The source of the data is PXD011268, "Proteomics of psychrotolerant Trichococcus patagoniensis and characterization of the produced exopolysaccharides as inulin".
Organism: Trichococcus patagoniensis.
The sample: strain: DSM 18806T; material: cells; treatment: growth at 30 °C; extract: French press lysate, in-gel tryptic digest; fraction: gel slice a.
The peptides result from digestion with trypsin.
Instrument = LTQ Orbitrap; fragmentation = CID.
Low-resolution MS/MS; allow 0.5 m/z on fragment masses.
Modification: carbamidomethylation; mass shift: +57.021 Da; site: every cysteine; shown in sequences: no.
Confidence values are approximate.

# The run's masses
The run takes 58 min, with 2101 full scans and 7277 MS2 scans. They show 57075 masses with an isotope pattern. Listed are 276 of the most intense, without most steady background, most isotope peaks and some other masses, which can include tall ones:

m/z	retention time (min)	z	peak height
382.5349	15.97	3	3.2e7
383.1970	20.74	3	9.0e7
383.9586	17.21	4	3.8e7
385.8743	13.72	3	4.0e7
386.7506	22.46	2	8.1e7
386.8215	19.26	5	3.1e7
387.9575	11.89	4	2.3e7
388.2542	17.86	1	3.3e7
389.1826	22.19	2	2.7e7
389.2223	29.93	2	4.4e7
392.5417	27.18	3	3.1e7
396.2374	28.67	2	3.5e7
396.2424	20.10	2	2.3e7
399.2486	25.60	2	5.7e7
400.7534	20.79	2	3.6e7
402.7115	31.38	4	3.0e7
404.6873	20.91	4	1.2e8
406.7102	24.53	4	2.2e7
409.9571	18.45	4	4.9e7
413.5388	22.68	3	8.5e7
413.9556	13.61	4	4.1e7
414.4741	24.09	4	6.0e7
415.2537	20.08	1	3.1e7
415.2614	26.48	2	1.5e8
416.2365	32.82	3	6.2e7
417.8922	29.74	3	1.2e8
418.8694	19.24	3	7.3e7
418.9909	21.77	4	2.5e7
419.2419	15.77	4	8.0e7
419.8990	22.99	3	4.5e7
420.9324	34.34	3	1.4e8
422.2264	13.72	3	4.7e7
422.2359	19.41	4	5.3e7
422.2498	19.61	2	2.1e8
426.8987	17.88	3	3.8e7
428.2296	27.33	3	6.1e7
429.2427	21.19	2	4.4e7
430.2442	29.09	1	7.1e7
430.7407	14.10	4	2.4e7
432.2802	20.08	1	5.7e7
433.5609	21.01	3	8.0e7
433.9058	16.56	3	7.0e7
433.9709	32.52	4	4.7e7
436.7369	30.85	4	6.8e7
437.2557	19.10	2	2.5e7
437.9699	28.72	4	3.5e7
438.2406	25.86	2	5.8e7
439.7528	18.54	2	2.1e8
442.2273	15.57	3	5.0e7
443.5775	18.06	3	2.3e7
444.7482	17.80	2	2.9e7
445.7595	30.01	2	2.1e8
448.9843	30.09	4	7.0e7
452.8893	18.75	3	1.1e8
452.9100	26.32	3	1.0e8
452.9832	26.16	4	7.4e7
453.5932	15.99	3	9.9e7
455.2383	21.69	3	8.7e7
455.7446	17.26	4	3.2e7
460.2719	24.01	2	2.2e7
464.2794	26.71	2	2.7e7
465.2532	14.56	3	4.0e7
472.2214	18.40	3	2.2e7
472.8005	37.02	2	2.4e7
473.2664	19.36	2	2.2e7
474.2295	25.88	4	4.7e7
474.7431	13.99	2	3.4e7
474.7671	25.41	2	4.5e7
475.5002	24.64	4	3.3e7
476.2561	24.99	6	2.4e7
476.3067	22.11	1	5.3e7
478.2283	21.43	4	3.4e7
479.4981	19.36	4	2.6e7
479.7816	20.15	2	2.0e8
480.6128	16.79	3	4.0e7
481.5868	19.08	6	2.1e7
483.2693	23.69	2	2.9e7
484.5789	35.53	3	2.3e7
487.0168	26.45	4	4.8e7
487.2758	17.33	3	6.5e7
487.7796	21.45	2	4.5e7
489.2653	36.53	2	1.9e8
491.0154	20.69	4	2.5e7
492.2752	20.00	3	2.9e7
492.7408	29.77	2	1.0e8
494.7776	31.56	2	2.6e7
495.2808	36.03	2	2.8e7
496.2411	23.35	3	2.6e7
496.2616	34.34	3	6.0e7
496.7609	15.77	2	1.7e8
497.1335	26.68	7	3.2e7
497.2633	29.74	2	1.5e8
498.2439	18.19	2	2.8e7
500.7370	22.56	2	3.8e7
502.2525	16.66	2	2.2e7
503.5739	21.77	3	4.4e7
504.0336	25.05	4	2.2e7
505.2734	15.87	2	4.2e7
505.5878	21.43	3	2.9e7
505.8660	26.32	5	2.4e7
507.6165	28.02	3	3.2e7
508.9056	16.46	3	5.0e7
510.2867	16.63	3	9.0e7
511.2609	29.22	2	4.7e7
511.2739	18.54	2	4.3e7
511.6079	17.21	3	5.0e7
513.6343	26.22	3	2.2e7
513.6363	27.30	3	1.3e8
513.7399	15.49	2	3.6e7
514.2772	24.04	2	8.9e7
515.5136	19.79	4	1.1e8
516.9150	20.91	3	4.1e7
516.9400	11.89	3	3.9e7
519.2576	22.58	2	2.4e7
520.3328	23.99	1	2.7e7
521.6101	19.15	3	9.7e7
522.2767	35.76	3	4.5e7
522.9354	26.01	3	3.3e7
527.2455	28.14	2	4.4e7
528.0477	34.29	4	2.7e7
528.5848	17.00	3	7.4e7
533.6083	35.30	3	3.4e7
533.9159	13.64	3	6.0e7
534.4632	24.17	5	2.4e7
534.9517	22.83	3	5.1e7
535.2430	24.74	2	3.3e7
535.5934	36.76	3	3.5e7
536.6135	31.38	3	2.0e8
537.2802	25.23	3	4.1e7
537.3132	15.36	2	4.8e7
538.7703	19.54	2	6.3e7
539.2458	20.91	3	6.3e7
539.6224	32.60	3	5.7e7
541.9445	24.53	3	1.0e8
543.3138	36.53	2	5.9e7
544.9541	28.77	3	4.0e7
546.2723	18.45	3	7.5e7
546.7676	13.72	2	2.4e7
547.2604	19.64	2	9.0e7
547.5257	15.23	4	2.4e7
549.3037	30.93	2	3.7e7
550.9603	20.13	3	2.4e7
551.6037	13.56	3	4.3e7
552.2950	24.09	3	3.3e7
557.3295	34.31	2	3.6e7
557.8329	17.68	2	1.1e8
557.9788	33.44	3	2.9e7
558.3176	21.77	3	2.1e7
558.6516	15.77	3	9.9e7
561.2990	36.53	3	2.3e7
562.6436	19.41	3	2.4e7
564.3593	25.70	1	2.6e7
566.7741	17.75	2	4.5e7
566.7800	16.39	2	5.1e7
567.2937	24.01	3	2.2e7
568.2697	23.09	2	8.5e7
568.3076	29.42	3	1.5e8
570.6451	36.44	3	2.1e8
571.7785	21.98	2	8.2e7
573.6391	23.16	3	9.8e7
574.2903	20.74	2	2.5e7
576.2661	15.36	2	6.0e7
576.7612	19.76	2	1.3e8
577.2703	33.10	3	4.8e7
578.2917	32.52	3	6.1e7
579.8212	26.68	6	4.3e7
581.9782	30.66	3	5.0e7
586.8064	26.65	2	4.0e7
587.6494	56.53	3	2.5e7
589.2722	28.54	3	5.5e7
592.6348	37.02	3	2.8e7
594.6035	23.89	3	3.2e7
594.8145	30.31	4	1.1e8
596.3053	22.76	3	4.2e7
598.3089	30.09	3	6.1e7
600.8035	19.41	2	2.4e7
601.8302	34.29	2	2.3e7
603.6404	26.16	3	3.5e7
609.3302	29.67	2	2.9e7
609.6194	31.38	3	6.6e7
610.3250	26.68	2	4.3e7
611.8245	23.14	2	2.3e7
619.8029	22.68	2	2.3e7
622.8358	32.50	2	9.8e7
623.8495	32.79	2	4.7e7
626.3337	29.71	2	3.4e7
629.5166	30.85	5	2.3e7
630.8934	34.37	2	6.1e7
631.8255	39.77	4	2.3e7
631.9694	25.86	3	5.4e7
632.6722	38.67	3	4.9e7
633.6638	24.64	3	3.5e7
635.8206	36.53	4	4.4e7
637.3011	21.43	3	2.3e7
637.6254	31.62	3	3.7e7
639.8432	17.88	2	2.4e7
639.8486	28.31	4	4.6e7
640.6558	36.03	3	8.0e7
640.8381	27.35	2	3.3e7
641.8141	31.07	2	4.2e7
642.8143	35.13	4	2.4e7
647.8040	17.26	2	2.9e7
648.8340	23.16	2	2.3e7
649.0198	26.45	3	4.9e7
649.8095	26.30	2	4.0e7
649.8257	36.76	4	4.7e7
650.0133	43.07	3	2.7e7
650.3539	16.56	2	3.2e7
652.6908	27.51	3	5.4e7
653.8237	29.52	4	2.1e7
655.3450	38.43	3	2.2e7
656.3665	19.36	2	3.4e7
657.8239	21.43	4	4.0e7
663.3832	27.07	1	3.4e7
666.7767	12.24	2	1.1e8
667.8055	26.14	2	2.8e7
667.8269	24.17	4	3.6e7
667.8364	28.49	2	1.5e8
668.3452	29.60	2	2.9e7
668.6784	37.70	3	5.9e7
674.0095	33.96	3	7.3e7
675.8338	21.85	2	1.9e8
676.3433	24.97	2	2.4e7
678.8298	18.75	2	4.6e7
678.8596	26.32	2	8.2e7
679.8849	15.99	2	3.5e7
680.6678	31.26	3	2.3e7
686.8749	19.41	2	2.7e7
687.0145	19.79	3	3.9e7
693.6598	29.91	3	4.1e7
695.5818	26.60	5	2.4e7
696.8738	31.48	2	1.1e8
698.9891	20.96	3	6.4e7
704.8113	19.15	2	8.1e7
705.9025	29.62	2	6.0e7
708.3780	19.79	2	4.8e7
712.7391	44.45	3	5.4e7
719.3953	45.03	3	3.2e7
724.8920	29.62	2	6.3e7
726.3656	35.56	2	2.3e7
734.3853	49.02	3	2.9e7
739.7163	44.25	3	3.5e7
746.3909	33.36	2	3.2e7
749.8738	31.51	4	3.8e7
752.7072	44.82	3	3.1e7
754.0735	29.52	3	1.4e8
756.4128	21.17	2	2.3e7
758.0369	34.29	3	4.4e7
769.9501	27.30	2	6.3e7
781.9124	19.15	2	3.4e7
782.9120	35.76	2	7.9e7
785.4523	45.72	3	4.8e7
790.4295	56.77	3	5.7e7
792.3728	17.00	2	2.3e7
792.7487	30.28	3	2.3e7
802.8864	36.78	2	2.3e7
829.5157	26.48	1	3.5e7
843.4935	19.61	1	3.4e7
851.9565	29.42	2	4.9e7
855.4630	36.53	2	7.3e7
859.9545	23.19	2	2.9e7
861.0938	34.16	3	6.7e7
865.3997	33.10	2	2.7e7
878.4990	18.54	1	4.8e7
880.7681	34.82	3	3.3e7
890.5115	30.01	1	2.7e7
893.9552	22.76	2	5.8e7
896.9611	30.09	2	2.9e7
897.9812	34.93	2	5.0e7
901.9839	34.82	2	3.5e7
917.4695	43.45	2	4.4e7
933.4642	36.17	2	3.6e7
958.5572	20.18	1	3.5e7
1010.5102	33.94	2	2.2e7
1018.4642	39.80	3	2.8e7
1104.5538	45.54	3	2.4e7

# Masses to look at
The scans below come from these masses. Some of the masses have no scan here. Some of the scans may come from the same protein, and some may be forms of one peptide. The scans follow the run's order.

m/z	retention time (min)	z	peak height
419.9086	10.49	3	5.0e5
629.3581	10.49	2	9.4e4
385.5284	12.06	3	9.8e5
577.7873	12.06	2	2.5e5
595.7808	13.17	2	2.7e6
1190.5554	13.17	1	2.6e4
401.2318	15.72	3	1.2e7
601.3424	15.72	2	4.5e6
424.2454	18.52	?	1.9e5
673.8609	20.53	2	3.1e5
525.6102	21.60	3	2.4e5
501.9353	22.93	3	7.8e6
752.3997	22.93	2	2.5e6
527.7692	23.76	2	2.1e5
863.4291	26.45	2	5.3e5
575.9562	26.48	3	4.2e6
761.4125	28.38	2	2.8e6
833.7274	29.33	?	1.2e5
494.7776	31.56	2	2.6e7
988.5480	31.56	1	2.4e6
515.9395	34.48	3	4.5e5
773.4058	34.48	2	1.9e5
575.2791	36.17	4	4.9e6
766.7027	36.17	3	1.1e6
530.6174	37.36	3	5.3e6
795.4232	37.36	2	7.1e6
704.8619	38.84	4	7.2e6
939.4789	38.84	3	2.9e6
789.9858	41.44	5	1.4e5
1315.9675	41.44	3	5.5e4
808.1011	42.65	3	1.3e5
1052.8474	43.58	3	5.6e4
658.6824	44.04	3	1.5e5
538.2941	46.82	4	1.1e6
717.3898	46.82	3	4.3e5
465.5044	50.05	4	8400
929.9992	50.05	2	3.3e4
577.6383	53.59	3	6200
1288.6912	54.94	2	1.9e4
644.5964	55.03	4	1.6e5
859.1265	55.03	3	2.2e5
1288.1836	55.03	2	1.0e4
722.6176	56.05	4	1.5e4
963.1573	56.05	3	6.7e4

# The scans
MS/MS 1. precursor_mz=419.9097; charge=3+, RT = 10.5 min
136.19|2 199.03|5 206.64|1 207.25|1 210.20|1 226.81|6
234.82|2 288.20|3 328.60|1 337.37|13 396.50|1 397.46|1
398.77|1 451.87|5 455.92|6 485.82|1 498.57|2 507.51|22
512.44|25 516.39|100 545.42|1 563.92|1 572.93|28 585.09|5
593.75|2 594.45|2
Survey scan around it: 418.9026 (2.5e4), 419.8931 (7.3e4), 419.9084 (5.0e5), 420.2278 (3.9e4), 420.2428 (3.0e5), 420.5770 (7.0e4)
Peak identities:
m/z 199.03: a2
m/z 288.20: y2
m/z 337.37: y5++
m/z 451.87: y7++
m/z 507.51: y8-H2O++ or y8-NH3++
m/z 516.39: y8++
m/z 572.93: y9++
m/z 585.09: b5
Suggested sequence: LIENDKKELR [0.99]

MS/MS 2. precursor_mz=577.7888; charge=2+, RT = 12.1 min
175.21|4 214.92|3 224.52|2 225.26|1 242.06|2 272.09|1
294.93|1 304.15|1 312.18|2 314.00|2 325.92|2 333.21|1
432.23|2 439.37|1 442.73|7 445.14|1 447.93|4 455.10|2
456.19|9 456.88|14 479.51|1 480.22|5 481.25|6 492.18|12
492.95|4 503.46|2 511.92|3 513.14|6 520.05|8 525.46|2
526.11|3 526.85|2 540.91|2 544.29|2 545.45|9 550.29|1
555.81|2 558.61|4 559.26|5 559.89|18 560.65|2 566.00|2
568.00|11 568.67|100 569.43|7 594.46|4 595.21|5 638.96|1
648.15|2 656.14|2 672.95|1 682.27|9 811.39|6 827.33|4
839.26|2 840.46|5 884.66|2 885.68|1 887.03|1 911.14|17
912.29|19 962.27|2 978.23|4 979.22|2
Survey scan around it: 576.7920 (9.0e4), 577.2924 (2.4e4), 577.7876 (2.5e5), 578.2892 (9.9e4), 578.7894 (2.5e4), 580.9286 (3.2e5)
Peak identities:
m/z 175.21: y1
m/z 214.92: a2
m/z 432.23: y3
m/z 456.88: y7++
m/z 513.14: y8++
m/z 559.89: b5
m/z 568.67: precursor-H2O++
m/z 595.21: y4
m/z 682.27: y5
m/z 811.39: y6
m/z 912.29: y7
Suggested sequence: ELTESYKER [0.99]

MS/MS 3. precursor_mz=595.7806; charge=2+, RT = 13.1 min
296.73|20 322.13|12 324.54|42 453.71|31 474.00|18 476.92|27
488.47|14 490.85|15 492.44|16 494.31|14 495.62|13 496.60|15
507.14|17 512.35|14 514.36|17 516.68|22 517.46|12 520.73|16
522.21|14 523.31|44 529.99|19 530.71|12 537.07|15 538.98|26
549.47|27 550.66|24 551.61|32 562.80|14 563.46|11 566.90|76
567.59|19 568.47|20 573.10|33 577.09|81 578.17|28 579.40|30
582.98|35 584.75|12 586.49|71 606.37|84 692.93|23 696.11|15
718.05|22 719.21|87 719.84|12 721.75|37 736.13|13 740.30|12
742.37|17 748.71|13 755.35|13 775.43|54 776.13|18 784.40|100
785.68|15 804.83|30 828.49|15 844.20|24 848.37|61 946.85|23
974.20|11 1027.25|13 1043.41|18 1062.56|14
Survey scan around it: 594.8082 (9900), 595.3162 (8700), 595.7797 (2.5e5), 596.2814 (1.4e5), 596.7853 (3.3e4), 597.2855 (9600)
Peak identities:
m/z 586.49: precursor-H2O++
m/z 606.37: y5
m/z 719.21: y6
m/z 828.49: b7
m/z 848.37: y7
m/z 1027.25: b9-NH3
m/z 1043.41: y9-H2O
Suggested sequence: ENVEIENESK [0.99]

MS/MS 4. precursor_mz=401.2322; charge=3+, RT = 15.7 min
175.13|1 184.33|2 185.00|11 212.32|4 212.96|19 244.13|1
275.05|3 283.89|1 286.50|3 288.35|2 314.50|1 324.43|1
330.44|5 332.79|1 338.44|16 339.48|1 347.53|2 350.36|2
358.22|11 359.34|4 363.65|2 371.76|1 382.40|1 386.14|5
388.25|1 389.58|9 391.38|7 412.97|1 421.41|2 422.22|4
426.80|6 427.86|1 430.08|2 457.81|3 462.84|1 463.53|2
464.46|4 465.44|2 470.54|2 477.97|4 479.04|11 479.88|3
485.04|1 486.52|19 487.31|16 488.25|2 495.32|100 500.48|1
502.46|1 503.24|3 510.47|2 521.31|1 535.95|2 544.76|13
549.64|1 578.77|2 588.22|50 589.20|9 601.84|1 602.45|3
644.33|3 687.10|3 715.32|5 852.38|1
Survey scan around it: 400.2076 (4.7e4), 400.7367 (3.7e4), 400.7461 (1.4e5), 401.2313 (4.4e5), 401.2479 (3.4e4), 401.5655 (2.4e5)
Peak identities:
m/z 185.00: a2
m/z 212.96: b2
m/z 358.22: y6++ or b6++
m/z 363.65: y9+++
m/z 422.22: b7++
m/z 426.80: y7++
m/z 457.81: b8++
m/z 486.52: y8-H2O++
m/z 495.32: y8++
m/z 544.76: y9++
m/z 602.45: y5
Suggested sequence: LVHHLDQALR [0.99]

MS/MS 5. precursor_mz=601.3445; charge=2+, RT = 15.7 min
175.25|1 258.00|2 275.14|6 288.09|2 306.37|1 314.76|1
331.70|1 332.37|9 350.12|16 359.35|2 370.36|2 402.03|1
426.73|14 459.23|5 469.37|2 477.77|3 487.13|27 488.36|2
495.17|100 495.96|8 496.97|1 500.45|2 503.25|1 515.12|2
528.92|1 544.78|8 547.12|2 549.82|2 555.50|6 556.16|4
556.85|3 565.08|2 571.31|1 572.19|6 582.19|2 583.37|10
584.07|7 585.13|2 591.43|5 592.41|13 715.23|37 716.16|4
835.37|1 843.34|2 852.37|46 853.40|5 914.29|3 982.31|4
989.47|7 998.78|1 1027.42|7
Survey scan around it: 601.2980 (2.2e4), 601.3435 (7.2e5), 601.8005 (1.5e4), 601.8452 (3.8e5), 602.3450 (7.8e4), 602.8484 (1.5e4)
Same neutral mass as scan 4, at another charge and at about the same time. The peaks in common include that scan's y7++, y8++ and y9++.
Peak identities:
m/z 288.09: y2
m/z 350.12: b3
m/z 426.73: y7++
m/z 459.23: a4
m/z 487.13: y4 or b4
m/z 495.17: y8++
m/z 544.78: y9++
m/z 572.19: a5
m/z 592.41: precursor-H2O++
m/z 715.23: y6
m/z 716.16: y6 13C
m/z 843.34: b7
m/z 852.37: y7
m/z 853.40: y7 13C
m/z 914.29: b8
m/z 989.47: y8
m/z 1027.42: b9
Suggested sequence: LVHHLDQALR [0.99]

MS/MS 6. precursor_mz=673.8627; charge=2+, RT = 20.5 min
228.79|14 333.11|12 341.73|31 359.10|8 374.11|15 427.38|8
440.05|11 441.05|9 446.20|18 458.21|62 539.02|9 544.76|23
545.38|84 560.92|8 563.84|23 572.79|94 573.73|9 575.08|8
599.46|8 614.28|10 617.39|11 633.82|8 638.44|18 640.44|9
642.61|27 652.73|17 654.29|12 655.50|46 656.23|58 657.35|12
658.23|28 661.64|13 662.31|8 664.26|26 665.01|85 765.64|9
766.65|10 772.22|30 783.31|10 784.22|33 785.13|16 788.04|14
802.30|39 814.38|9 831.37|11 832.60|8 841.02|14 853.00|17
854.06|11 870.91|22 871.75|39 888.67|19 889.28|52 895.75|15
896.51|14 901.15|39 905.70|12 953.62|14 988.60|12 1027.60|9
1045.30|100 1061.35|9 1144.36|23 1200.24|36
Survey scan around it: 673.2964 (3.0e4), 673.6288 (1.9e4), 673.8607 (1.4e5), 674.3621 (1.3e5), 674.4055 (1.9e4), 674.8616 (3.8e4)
Peak identities:
m/z 359.10: b4
m/z 440.05: y4-H2O
m/z 446.20: b5
m/z 458.21: y4
m/z 545.38: y5
m/z 572.79: y11++
m/z 575.08: b6
m/z 658.23: y6
m/z 665.01: precursor-H2O++
m/z 772.22: y7
m/z 784.22: b8-H2O
m/z 785.13: b8-H2O 13C
m/z 802.30: b8
m/z 889.28: b9
m/z 901.15: y8
m/z 988.60: y9
m/z 1045.30: y10
m/z 1144.36: y11
m/z 1200.24: b12
Suggested sequence: TTVGSENISPTIK [0.99]

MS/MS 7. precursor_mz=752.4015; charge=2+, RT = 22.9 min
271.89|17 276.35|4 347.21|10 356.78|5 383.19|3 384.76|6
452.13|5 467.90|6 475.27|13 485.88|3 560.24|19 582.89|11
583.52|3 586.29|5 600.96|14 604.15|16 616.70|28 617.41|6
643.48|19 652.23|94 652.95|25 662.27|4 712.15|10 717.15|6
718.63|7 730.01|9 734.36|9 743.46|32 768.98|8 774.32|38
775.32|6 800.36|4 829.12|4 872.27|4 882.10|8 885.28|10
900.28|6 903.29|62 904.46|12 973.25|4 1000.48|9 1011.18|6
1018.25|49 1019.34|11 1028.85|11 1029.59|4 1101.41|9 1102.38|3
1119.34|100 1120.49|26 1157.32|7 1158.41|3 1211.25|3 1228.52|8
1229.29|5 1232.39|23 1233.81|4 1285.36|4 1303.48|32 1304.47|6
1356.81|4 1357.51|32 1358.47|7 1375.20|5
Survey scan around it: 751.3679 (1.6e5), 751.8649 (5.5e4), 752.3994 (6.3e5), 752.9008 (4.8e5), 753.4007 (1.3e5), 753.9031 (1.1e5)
Peak identities:
m/z 271.89: b3
m/z 347.21: y3
m/z 452.13: y8++
m/z 475.27: y4
m/z 560.24: y10++
m/z 586.29: y5-H2O
m/z 600.96: b6
m/z 604.15: y5
m/z 616.70: y11++
m/z 652.23: y12++
m/z 712.15: b7-H2O
m/z 717.15: y6
m/z 730.01: b7
m/z 743.46: precursor-H2O++
m/z 774.32: y7
m/z 775.32: y7 13C
m/z 872.27: a9
m/z 885.28: y8-H2O
m/z 900.28: b9
m/z 903.29: y8
m/z 904.46: y8 13C
m/z 1011.18: b10-H2O
m/z 1018.25: y9
m/z 1019.34: y9 13C
m/z 1101.41: y10-H2O
m/z 1119.34: y10
m/z 1120.49: y10 13C
m/z 1157.32: b11
m/z 1158.41: b11 13C
m/z 1228.52: b12
m/z 1232.39: y11
m/z 1285.36: y12-H2O
m/z 1303.48: y12
m/z 1304.47: y12 13C
m/z 1357.51: b13
m/z 1358.47: b13 13C
Suggested sequence: SIALTDEGIEKAEK [0.99]

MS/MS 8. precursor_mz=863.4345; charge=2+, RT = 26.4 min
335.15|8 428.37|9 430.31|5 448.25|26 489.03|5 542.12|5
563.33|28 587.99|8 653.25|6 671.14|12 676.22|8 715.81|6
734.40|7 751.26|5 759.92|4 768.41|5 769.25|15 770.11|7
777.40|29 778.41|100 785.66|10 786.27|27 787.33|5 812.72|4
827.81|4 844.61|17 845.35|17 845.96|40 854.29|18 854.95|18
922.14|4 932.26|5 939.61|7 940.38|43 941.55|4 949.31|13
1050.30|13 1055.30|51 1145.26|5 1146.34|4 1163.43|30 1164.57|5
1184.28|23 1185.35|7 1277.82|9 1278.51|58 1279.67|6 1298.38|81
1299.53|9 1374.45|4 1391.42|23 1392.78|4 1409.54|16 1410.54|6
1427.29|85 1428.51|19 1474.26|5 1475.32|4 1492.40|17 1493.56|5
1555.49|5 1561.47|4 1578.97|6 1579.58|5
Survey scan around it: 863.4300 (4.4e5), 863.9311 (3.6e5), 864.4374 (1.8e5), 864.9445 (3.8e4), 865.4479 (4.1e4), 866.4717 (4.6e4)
Peak identities:
m/z 335.15: y3
m/z 428.37: b4
m/z 448.25: y4
m/z 542.12: b5
m/z 563.33: y5
m/z 653.25: b6-H2O
m/z 671.14: b6
m/z 676.22: y6
m/z 769.25: b7-NH3 or y13-H2O++
m/z 777.40: y7
m/z 778.41: y13++
m/z 786.27: b7
m/z 787.33: b7 13C
m/z 854.29: precursor-H2O++
m/z 932.26: b8-NH3
m/z 940.38: y8
m/z 941.55: y8 13C
m/z 949.31: b8
m/z 1050.30: b9
m/z 1055.30: y9
m/z 1145.26: b10-H2O
m/z 1163.43: b10
m/z 1164.57: b10 13C
m/z 1184.28: y10
m/z 1185.35: y10 13C
m/z 1278.51: b11
m/z 1279.67: b11 13C
m/z 1298.38: y11
m/z 1299.53: y11 13C
m/z 1374.45: b12-NH3
m/z 1391.42: b12
m/z 1409.54: y12-H2O
m/z 1427.29: y12
m/z 1492.40: b13
m/z 1493.56: b13 13C
m/z 1555.49: y13
m/z 1561.47: b14-H2O
m/z 1579.58: b14
Suggested sequence: GLKENEDYTIDLTSK [0.99]

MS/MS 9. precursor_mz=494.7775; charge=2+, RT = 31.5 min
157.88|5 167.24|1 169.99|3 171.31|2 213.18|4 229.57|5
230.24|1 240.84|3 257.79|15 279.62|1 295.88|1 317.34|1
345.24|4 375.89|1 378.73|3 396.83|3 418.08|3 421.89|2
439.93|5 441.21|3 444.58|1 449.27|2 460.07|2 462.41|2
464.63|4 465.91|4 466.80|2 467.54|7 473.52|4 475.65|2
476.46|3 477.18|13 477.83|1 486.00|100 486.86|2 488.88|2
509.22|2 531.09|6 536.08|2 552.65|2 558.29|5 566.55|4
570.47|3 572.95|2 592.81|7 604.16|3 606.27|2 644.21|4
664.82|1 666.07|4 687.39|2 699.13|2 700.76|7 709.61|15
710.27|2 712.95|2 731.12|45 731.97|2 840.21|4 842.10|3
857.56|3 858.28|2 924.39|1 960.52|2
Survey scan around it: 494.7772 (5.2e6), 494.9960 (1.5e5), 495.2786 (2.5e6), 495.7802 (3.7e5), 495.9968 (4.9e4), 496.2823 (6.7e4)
Peak identities:
m/z 257.79: b2
m/z 418.08: y4
m/z 439.93: b4-H2O
m/z 486.00: precursor-H2O++
m/z 531.09: y5
m/z 644.21: y6
m/z 731.12: y7
m/z 731.97: y7 13C
m/z 842.10: b8
Suggested sequence: WASLLAAEK [0.99]

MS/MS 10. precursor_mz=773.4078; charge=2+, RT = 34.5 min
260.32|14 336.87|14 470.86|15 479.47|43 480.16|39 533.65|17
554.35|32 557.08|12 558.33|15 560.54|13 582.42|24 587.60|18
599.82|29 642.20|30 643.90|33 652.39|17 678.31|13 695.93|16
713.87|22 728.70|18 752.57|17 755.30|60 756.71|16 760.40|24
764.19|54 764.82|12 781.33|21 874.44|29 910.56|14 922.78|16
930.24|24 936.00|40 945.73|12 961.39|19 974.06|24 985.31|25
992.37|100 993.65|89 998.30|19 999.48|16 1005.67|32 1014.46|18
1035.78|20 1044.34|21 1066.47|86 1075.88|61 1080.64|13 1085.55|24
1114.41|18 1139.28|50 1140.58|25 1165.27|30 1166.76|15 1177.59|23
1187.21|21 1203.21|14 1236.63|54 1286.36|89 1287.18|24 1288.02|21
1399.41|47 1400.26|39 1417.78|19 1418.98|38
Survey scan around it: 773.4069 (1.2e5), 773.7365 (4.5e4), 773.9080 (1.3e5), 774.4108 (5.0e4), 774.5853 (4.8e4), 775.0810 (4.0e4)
Peak identities:
m/z 554.35: y4
m/z 643.90: y10++ or b11++
m/z 764.19: precursor-H2O++
m/z 992.37: b9
m/z 1139.28: b10
m/z 1286.36: y10 or b11
m/z 1399.41: b12
m/z 1400.26: b12 13C
Suggested sequence: STALYNRADFFIK [0.95]

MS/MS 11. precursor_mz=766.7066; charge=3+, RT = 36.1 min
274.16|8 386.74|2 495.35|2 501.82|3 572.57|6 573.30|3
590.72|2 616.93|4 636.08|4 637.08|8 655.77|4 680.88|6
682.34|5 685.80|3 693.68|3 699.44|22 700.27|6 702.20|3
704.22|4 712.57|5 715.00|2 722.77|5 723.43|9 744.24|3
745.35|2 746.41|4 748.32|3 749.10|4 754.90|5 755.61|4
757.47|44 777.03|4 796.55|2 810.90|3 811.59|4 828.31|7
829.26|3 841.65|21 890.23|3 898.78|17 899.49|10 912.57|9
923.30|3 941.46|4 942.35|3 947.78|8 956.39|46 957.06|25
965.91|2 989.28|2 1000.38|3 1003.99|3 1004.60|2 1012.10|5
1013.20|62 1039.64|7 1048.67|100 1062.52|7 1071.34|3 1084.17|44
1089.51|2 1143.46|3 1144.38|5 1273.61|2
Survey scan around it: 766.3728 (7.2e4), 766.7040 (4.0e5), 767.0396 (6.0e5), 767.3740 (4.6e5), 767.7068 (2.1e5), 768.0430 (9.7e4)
Compared with scan 2, this peptide measures about 1143.53 Da heavier. Shared peaks include scan 2's y5, y6 and y7.
Peak identities:
m/z 274.16: b3
m/z 637.08: b11++
m/z 682.34: y5
m/z 699.44: y17+++
m/z 712.57: y11++
m/z 723.43: y18+++
m/z 746.41: b7
m/z 777.03: y12++
m/z 811.59: y6
m/z 841.65: y13++
m/z 898.78: y14++
m/z 912.57: y7
m/z 947.78: y15-H2O++ or y15-NH3++
m/z 956.39: y15++
m/z 1013.20: y16++
m/z 1048.67: y17++
m/z 1062.52: b18++
m/z 1084.17: y18++
m/z 1273.61: b11
Suggested sequence: MAALDDEELRELTESYKER [0.99]

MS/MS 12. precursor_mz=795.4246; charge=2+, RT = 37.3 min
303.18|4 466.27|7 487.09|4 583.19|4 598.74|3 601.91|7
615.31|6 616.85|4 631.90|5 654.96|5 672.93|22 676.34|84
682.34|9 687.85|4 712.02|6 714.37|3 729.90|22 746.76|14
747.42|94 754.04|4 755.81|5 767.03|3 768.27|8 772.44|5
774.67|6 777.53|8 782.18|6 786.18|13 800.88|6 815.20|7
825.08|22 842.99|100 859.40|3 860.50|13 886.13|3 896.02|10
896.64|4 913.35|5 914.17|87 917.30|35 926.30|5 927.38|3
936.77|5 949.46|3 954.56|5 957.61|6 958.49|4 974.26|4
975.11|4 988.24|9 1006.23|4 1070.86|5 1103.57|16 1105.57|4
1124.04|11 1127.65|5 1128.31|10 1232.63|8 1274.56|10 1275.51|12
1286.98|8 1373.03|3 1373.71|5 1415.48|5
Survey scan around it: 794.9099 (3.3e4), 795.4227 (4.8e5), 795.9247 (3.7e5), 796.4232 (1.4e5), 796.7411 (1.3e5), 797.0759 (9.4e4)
Peak identities:
m/z 303.18: y2
m/z 466.27: y3
m/z 487.09: b4
m/z 616.85: y11++
m/z 676.34: y5
m/z 682.34: y12++
m/z 729.90: y13-H2O++ or b7
m/z 747.42: y6
m/z 786.18: precursor-H2O++
m/z 860.50: y7
m/z 914.17: b9
m/z 917.30: y8
m/z 988.24: y9
m/z 1103.57: y10
m/z 1232.63: y11
m/z 1415.48: b13
Suggested sequence: ILMEDAGIAPLYQR [0.99]

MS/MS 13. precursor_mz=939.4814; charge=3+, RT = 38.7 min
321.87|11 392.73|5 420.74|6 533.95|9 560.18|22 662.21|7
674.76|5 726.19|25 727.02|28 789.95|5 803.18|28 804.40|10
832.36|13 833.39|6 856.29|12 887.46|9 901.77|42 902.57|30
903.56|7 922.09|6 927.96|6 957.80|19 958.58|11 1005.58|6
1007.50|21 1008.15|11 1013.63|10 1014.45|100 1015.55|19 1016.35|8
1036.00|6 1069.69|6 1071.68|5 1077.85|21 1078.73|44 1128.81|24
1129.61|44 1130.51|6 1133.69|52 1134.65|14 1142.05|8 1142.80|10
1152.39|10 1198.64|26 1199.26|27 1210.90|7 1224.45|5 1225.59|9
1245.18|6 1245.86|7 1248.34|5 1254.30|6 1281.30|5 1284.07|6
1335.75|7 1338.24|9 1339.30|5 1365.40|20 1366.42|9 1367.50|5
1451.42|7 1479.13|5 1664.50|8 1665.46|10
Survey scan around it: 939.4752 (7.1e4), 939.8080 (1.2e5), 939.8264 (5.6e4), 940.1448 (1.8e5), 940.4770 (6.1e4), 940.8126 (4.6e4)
Peak identities:
m/z 321.87: b3
m/z 533.95: b5
m/z 560.18: y4
m/z 662.21: b6
m/z 726.19: y13++
m/z 803.18: y7
m/z 856.29: y23+++
m/z 887.46: b8
m/z 901.77: b16++
m/z 957.80: b17++
m/z 1007.50: b18++
m/z 1014.45: y18++
m/z 1036.00: b19++
m/z 1071.68: b20++
m/z 1077.85: y19++
m/z 1128.81: b21++
m/z 1142.05: y20++
m/z 1152.39: y10
m/z 1198.64: y21++
m/z 1245.18: b23-H2O++
m/z 1248.34: y22++
m/z 1254.30: b23++
m/z 1281.30: y11
m/z 1284.07: y23++
m/z 1335.75: b24++
m/z 1365.40: y24++ or b12
m/z 1451.42: y13
m/z 1664.50: b15
m/z 1665.46: b15 13C
Suggested sequence: SYAVLQKPYVTDLGEHLVGADYSYK [0.99]

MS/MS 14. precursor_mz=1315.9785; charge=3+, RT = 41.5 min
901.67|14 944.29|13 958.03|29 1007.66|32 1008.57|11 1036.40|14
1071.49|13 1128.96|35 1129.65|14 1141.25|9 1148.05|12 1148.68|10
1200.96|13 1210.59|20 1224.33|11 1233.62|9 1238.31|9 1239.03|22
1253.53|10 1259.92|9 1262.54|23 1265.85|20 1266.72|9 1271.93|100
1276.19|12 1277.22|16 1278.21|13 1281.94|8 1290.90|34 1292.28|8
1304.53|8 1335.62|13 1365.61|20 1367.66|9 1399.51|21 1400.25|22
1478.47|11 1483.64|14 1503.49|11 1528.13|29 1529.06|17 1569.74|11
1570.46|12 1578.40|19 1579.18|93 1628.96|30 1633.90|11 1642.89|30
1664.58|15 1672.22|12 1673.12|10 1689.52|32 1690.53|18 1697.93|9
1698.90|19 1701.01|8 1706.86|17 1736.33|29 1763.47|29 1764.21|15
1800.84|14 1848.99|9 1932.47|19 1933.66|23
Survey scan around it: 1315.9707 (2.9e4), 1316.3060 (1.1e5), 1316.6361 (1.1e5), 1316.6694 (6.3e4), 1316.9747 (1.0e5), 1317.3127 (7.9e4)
Relative to scan 13, the neutral mass is about 1129.49 Da heavier. Shared peaks include that scan's b15, b18++, b19++, b20++, b21++ and b24++. Shifted by that mass, divided by the ion's charge: that scan's y4 to 1689.52 (y15 here), y7 to 1932.47 (y18 here), y13++ to 1290.90 (y24++ here), y18++ to 1579.18 (y29++ here), y19++ to 1642.89 (y30++ here).
Peak identities:
m/z 944.29: y10-H2O
m/z 958.03: b17++ or y18-H2O++
m/z 1007.66: b18++
m/z 1036.40: b19++
m/z 1071.49: b20++
m/z 1128.96: b21++
m/z 1141.25: y21++
m/z 1210.59: b22++
m/z 1271.93: b35+++
m/z 1281.94: y24-H2O++
m/z 1290.90: y24++
m/z 1335.62: b24++
m/z 1365.61: b12
m/z 1399.51: b25++ or y26++
m/z 1478.47: b13
m/z 1483.64: b26-H2O++
m/z 1528.13: b27++
m/z 1579.18: y29++
m/z 1628.96: b29++
m/z 1642.89: y30++
m/z 1664.58: b15
m/z 1672.22: b30++
m/z 1689.52: y15
m/z 1690.53: y15 13C
m/z 1701.01: b31++
m/z 1706.86: y31++
m/z 1736.33: b32++
m/z 1763.47: y32++
m/z 1932.47: y18
m/z 1933.66: y18 13C
Suggested sequence: SYAVLQKPYVTDLGEHLVGADYSYKWASNSGAQNVD [0.99]

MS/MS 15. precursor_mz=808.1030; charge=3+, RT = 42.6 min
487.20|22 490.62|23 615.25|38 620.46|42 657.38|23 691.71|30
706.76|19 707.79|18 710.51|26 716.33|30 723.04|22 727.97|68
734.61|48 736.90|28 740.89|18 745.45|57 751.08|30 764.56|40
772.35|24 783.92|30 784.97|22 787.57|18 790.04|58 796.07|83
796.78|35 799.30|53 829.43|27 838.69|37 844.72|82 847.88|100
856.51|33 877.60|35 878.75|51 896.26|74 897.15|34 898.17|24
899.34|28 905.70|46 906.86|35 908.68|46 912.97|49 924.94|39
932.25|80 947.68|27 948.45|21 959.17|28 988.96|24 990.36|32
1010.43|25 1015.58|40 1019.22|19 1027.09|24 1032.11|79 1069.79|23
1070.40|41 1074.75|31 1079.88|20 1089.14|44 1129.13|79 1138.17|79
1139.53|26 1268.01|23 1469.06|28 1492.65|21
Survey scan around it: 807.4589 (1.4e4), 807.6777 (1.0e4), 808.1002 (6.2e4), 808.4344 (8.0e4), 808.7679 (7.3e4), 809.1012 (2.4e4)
Peak identities:
m/z 487.20: y4
m/z 615.25: y5
m/z 716.33: y6
m/z 736.90: y15-H2O++
m/z 829.43: y7
m/z 847.88: y17++
m/z 932.25: b9
m/z 1010.43: y20-H2O++
m/z 1019.22: y20++
m/z 1070.40: y21++
m/z 1079.88: b22-H2O++
m/z 1089.14: b22++
m/z 1492.65: b16
Suggested sequence: ALVTELTGFGSQSGGSTLTQQLVK [0.99]

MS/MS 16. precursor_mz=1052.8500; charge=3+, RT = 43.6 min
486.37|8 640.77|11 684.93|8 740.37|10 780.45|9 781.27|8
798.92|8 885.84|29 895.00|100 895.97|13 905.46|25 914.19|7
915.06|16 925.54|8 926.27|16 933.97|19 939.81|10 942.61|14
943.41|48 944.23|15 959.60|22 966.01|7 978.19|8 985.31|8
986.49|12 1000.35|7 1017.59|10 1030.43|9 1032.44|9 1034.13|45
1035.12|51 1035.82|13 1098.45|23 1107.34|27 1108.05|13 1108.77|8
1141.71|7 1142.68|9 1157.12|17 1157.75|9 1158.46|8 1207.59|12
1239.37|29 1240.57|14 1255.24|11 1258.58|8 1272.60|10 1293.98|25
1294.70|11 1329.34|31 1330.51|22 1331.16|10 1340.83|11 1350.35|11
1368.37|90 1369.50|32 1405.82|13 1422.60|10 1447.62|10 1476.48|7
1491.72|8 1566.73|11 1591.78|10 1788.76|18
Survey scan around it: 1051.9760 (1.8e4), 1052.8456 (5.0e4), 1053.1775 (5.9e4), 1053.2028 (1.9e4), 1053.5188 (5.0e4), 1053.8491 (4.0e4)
Peak identities:
m/z 684.93: b12++
m/z 885.84: y16-H2O++
m/z 895.00: y16++
m/z 905.46: b16-H2O++
m/z 914.19: b16++
m/z 933.97: b17-H2O++
m/z 943.41: y8 or b17++
m/z 959.60: y17++
m/z 1000.35: b18++
m/z 1098.45: b20-H2O++
m/z 1107.34: b20++
m/z 1108.77: y19++
m/z 1141.71: b21-H2O++
m/z 1157.12: y10
m/z 1239.37: b11
m/z 1240.57: b11 13C
m/z 1255.24: y11-NH3
m/z 1258.58: b23++
m/z 1293.98: y23++
m/z 1329.34: y12
m/z 1330.51: y12 13C
m/z 1331.16: b24-H2O++
m/z 1350.35: b12-H2O
m/z 1368.37: b12
m/z 1369.50: b12 13C
m/z 1405.82: b25++
m/z 1476.48: y13
m/z 1491.72: b27++
m/z 1566.73: b14
m/z 1788.76: y16
Suggested sequence: ISIKQPDGTLWEPTNFGDTISNTYMTAR [0.99]

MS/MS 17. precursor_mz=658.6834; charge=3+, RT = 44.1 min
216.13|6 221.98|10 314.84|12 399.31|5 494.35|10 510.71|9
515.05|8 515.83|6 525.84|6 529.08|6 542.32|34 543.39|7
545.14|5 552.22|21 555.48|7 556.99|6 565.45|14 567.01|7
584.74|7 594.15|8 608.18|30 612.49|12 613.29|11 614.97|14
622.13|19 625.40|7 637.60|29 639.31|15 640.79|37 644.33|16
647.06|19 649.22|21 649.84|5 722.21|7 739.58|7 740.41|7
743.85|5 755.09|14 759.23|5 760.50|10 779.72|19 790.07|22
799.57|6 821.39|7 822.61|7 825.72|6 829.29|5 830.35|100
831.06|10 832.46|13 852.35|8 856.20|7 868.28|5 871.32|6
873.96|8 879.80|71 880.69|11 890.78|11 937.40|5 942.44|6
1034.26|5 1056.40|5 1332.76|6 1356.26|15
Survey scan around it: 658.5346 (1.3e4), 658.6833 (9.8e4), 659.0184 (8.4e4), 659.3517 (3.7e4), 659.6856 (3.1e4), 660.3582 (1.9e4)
Peak identities:
m/z 216.13: b2
m/z 608.18: y11++
m/z 622.13: b11++
m/z 644.33: y6 or b6
m/z 759.23: b7
m/z 779.72: y14++
m/z 821.39: y15-H2O++
m/z 830.35: b8 or y15++
m/z 879.80: y16++
Suggested sequence: TNVTDLDARWASLLAAEK [0.99]

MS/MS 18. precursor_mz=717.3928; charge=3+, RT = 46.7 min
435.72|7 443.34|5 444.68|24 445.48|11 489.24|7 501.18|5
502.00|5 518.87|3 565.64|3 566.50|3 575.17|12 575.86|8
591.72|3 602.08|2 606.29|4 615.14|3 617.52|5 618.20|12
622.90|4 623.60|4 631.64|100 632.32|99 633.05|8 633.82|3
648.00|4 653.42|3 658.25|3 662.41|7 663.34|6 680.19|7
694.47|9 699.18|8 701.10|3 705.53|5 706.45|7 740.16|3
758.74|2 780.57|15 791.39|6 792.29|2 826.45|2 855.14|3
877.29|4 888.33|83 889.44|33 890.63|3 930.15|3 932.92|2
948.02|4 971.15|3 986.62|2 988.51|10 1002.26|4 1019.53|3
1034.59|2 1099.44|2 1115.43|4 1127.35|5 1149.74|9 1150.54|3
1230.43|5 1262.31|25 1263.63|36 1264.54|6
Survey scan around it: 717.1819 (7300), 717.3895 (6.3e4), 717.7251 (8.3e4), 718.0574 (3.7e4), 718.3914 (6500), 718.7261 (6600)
Peak identities:
m/z 444.68: y8++
m/z 518.87: b9++
m/z 575.17: b10++
m/z 606.29: b5
m/z 631.64: b11++
m/z 662.41: y6
m/z 780.57: b14++
m/z 791.39: y7
m/z 792.29: y7 13C
m/z 888.33: y8
m/z 988.51: b18++
m/z 1149.74: b10
Suggested sequence: YKKGESLDDLLPEAFAVVR [0.99]

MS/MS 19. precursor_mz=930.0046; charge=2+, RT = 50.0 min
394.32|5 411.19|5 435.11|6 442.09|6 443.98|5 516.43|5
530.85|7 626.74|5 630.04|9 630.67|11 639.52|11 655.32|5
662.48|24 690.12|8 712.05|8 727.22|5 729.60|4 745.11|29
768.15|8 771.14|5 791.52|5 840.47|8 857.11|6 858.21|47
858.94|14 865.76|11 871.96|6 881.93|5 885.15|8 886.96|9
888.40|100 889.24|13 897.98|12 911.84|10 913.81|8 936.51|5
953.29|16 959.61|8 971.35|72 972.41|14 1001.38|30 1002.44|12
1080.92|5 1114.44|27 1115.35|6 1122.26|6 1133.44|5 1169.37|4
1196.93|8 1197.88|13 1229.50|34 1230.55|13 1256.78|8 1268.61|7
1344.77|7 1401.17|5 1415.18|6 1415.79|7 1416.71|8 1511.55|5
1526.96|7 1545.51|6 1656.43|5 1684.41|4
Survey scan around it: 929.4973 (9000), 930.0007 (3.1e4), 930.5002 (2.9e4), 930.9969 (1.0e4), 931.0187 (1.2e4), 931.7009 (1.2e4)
Relative to scan 18, the neutral mass is about 291.16 Da lighter. The peaks in common include scan 18's y6 and y8. Moved by the same mass: scan 18's b10 to 858.21 (b8 here).
Peak identities:
m/z 443.98: y4
m/z 630.04: b6
m/z 662.48: y6
m/z 727.22: b7-H2O
m/z 745.11: b7
m/z 858.21: b8
m/z 865.76: y16++
m/z 888.40: y8
m/z 889.24: y8 13C
m/z 953.29: b9-H2O
m/z 971.35: b9
m/z 972.41: b9 13C
m/z 1001.38: y9
m/z 1002.44: y9 13C
m/z 1114.44: y10
m/z 1115.35: y10 13C
m/z 1169.37: a11
m/z 1229.50: y11
m/z 1230.55: y11 13C
m/z 1268.61: b12
Suggested sequence: KGESLDDLLPEAFAVVR [0.99]

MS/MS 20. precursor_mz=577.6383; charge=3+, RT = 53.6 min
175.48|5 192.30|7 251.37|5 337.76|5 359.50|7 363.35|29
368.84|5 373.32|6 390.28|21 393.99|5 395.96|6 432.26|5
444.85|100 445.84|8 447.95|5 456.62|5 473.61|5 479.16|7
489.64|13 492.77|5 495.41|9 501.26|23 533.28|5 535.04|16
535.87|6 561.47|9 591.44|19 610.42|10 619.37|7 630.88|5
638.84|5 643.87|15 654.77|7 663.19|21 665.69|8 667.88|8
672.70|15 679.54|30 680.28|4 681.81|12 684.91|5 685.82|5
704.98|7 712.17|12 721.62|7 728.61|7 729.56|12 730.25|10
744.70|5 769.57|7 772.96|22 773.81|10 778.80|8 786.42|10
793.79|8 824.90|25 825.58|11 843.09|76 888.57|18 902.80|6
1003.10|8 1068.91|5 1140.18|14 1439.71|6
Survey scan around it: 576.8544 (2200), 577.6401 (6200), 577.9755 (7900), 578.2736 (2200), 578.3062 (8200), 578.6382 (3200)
Against scan 19, this peptide measures about 128.10 Da lighter. Recurring here: scan 19's y8. Moved by the same mass: scan 19's b8 to 730.25 (b7 here), b9 to 843.09 (b8 here).
Peak identities:
m/z 373.32: y3
m/z 444.85: y8++
m/z 501.26: y9++
m/z 535.04: b10++
m/z 591.44: y5
m/z 672.70: y12++
m/z 712.17: b7-H2O
m/z 729.56: y13++ or b14++
m/z 730.25: b7
m/z 772.96: y14++
m/z 778.80: b15++
m/z 843.09: b8
m/z 888.57: y8
Suggested sequence: GESLDDLLPEAFAVVR [0.99]

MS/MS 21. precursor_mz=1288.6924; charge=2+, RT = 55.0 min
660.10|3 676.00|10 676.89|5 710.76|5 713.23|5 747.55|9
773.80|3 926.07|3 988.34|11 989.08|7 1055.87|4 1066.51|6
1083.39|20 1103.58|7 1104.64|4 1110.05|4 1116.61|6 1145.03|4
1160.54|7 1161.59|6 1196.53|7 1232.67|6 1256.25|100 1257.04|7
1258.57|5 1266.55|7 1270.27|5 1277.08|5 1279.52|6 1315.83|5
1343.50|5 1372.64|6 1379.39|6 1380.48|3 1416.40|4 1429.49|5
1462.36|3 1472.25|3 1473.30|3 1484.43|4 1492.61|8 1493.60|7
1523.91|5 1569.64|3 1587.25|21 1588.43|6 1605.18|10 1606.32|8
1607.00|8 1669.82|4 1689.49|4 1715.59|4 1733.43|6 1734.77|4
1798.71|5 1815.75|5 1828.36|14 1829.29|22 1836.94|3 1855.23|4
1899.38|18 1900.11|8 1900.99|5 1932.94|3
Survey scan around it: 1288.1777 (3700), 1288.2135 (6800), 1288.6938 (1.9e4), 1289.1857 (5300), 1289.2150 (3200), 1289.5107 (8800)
Peak identities:
m/z 713.23: b7
m/z 747.55: y6
m/z 988.34: y9
m/z 1066.51: b10-NH3
m/z 1083.39: b10
m/z 1103.58: y10
m/z 1104.64: y10 13C
m/z 1196.53: b11
m/z 1232.67: y11
m/z 1315.83: a12
m/z 1492.61: y13
m/z 1493.60: y13 13C
m/z 1900.11: b18
m/z 1900.99: b18 13C
Suggested sequence: WASLLAAEKILM(ox)EDAGIAPLYQR with an M+1 precursor [0.98]

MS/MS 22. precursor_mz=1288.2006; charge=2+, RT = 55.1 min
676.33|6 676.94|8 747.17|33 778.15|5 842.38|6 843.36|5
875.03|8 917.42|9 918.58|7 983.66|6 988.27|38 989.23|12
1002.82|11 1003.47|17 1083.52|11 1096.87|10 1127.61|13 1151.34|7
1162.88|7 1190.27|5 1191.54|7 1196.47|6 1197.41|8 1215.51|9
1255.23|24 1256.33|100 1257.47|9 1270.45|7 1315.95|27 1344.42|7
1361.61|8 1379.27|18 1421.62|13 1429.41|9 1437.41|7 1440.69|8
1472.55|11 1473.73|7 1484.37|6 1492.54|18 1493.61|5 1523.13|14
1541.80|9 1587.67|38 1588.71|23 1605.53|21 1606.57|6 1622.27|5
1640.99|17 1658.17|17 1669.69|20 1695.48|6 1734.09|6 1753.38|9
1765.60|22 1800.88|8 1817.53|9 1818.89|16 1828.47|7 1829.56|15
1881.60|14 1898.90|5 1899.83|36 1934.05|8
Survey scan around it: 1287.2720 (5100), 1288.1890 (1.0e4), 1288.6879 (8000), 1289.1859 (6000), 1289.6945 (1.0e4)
Relative to scan 12, the neutral mass is about 985.55 Da heavier. Recurring here: scan 12's y5, y6, y8 and y9. Shifted by that mass: that scan's b4 to 1472.55 (b13 here), b9 to 1899.83 (b18 here).
Peak identities:
m/z 676.33: y5
m/z 747.17: y6
m/z 917.42: y8
m/z 988.27: y9
m/z 989.23: y9 13C
m/z 1002.82: y18++
m/z 1083.52: b10
m/z 1196.47: b11
m/z 1215.51: y11-NH3
m/z 1361.61: y12-H2O
m/z 1379.27: y12
m/z 1472.55: b13
m/z 1473.73: b13 13C
m/z 1492.54: y13
m/z 1493.61: y13 13C
m/z 1587.67: b14
m/z 1588.71: b14 13C
m/z 1605.53: y14
m/z 1606.57: y14 13C
m/z 1899.83: b18
Suggested sequence: WASLLAAEKILM(ox)EDAGIAPLYQR [0.90]

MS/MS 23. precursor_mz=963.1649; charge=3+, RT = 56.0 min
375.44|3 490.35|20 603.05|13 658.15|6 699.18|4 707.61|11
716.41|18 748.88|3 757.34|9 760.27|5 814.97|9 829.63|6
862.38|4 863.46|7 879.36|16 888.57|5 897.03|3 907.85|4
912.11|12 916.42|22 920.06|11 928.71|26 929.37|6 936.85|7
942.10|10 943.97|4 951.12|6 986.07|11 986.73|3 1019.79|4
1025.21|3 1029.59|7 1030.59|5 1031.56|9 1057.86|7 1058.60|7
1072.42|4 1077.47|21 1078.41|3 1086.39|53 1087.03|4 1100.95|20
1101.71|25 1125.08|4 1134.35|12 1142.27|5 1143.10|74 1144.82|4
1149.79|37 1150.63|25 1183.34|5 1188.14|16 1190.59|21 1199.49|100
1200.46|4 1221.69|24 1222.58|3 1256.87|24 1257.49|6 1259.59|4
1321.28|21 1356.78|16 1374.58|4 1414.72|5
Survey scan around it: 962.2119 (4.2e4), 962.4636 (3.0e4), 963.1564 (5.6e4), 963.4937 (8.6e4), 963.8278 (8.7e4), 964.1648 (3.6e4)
Peak identities:
m/z 490.35: y4
m/z 603.05: y5
m/z 707.61: b12++
m/z 716.41: y6
m/z 757.34: b13++
m/z 814.97: b14++
m/z 829.63: y7
m/z 879.36: b15++
m/z 916.42: y8
m/z 920.06: b16-H2O++
m/z 928.71: b16++
m/z 986.73: b17++
m/z 1031.56: y9
m/z 1077.47: b19-H2O++
m/z 1086.39: b19++
m/z 1134.35: b20-H2O++
m/z 1143.10: b20++
m/z 1190.59: b21-H2O++
m/z 1199.49: b21++
m/z 1256.87: b22++
m/z 1259.59: y11
m/z 1374.58: y12
m/z 1414.72: b12
Suggested sequence: NQM(ox)VQRPLNFAVVDEVDSILIDEAR [0.99]

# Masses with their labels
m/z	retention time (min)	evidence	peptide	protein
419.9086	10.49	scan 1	LIENDKKELR	secA
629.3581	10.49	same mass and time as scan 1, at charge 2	LIENDKKELR	secA
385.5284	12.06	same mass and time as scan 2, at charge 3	ELTESYKER	secA
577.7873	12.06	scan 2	ELTESYKER	secA
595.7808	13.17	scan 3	ENVEIENESK	secA
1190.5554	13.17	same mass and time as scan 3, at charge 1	ENVEIENESK	secA
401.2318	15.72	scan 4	LVHHLDQALR	secA
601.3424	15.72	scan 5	LVHHLDQALR	secA
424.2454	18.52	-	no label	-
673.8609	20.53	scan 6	TTVGSENISPTIK	Penicillin-binding protein (A0A2T5IKJ1)
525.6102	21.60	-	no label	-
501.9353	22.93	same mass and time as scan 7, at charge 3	SIALTDEGIEKAEK	secA
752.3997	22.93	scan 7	SIALTDEGIEKAEK	secA
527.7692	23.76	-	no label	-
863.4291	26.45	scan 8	GLKENEDYTIDLTSK	secA
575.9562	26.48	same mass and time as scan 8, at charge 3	GLKENEDYTIDLTSK	secA
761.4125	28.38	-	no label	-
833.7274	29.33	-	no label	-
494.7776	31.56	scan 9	WASLLAAEK	Oligopeptide transport system substrate-binding protein (A0A2T5IKW5)
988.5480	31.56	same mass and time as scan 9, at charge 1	WASLLAAEK	Oligopeptide transport system substrate-binding protein (A0A2T5IKW5)
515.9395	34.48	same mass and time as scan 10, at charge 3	STALYNRADFFIK	secA
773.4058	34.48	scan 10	STALYNRADFFIK	secA
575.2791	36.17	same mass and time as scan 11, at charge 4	MAALDDEELRELTESYKER	secA
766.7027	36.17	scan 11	MAALDDEELRELTESYKER	secA
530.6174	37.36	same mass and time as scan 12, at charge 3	ILMEDAGIAPLYQR	Oligopeptide transport system substrate-binding protein (A0A2T5IKW5)
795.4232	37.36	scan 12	ILMEDAGIAPLYQR	Oligopeptide transport system substrate-binding protein (A0A2T5IKW5)
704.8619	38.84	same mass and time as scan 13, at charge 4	SYAVLQKPYVTDLGEHLVGADYSYK	Oligopeptide transport system substrate-binding protein (A0A2T5IKW5)
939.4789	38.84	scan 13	SYAVLQKPYVTDLGEHLVGADYSYK	Oligopeptide transport system substrate-binding protein (A0A2T5IKW5)
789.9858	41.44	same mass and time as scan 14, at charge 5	SYAVLQKPYVTDLGEHLVGADYSYKWASNSGAQNVD	Oligopeptide transport system substrate-binding protein (A0A2T5IKW5)
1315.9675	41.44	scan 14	SYAVLQKPYVTDLGEHLVGADYSYKWASNSGAQNVD	Oligopeptide transport system substrate-binding protein (A0A2T5IKW5)
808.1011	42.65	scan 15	ALVTELTGFGSQSGGSTLTQQLVK	Penicillin-binding protein (A0A2T5IKJ1)
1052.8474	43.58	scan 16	ISIKQPDGTLWEPTNFGDTISNTYMTAR	Penicillin-binding protein (A0A2T5IKJ1)
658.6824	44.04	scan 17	TNVTDLDARWASLLAAEK	Oligopeptide transport system substrate-binding protein (A0A2T5IKW5)
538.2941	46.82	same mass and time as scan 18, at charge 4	YKKGESLDDLLPEAFAVVR	secA
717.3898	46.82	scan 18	YKKGESLDDLLPEAFAVVR	secA
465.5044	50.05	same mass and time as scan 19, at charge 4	KGESLDDLLPEAFAVVR	secA
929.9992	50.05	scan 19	KGESLDDLLPEAFAVVR	secA
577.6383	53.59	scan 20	GESLDDLLPEAFAVVR	secA
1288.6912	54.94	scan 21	WASLLAAEKILM(ox)EDAGIAPLYQR with an M+1 precursor	Oligopeptide transport system substrate-binding protein (A0A2T5IKW5)
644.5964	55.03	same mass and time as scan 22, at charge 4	WASLLAAEKILM(ox)EDAGIAPLYQR	Oligopeptide transport system substrate-binding protein (A0A2T5IKW5)
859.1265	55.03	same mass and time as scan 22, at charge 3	WASLLAAEKILM(ox)EDAGIAPLYQR	Oligopeptide transport system substrate-binding protein (A0A2T5IKW5)
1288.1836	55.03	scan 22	WASLLAAEKILM(ox)EDAGIAPLYQR	Oligopeptide transport system substrate-binding protein (A0A2T5IKW5)
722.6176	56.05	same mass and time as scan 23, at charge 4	NQM(ox)VQRPLNFAVVDEVDSILIDEAR	secA
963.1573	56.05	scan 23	NQM(ox)VQRPLNFAVVDEVDSILIDEAR	secA

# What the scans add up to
- Scans 1, 2, 3, 4, 5, 7, 8, 10, 11, 18, 19, 20 and 23: 12 peptides of Protein translocase subunit SecA (secA, A0A2T5IMH3). These scans cover residues 8-17, 33-70, 194-218, 230-271, 286-295 and 341-350 of its 849 residues.
- Scans 6, 15 and 16: 3 peptides of Penicillin-binding protein (C8U37_109114, A0A2T5IKJ1). These scans cover residues 168-180, 205-228 and 544-571 of its 913 residues.
- Scans 9, 12, 13, 14, 17, 21 and 22: 6 peptides of Oligopeptide transport system substrate-binding protein (C8U37_10833, A0A2T5IKW5). These scans cover residues 491-558 of its 558 residues.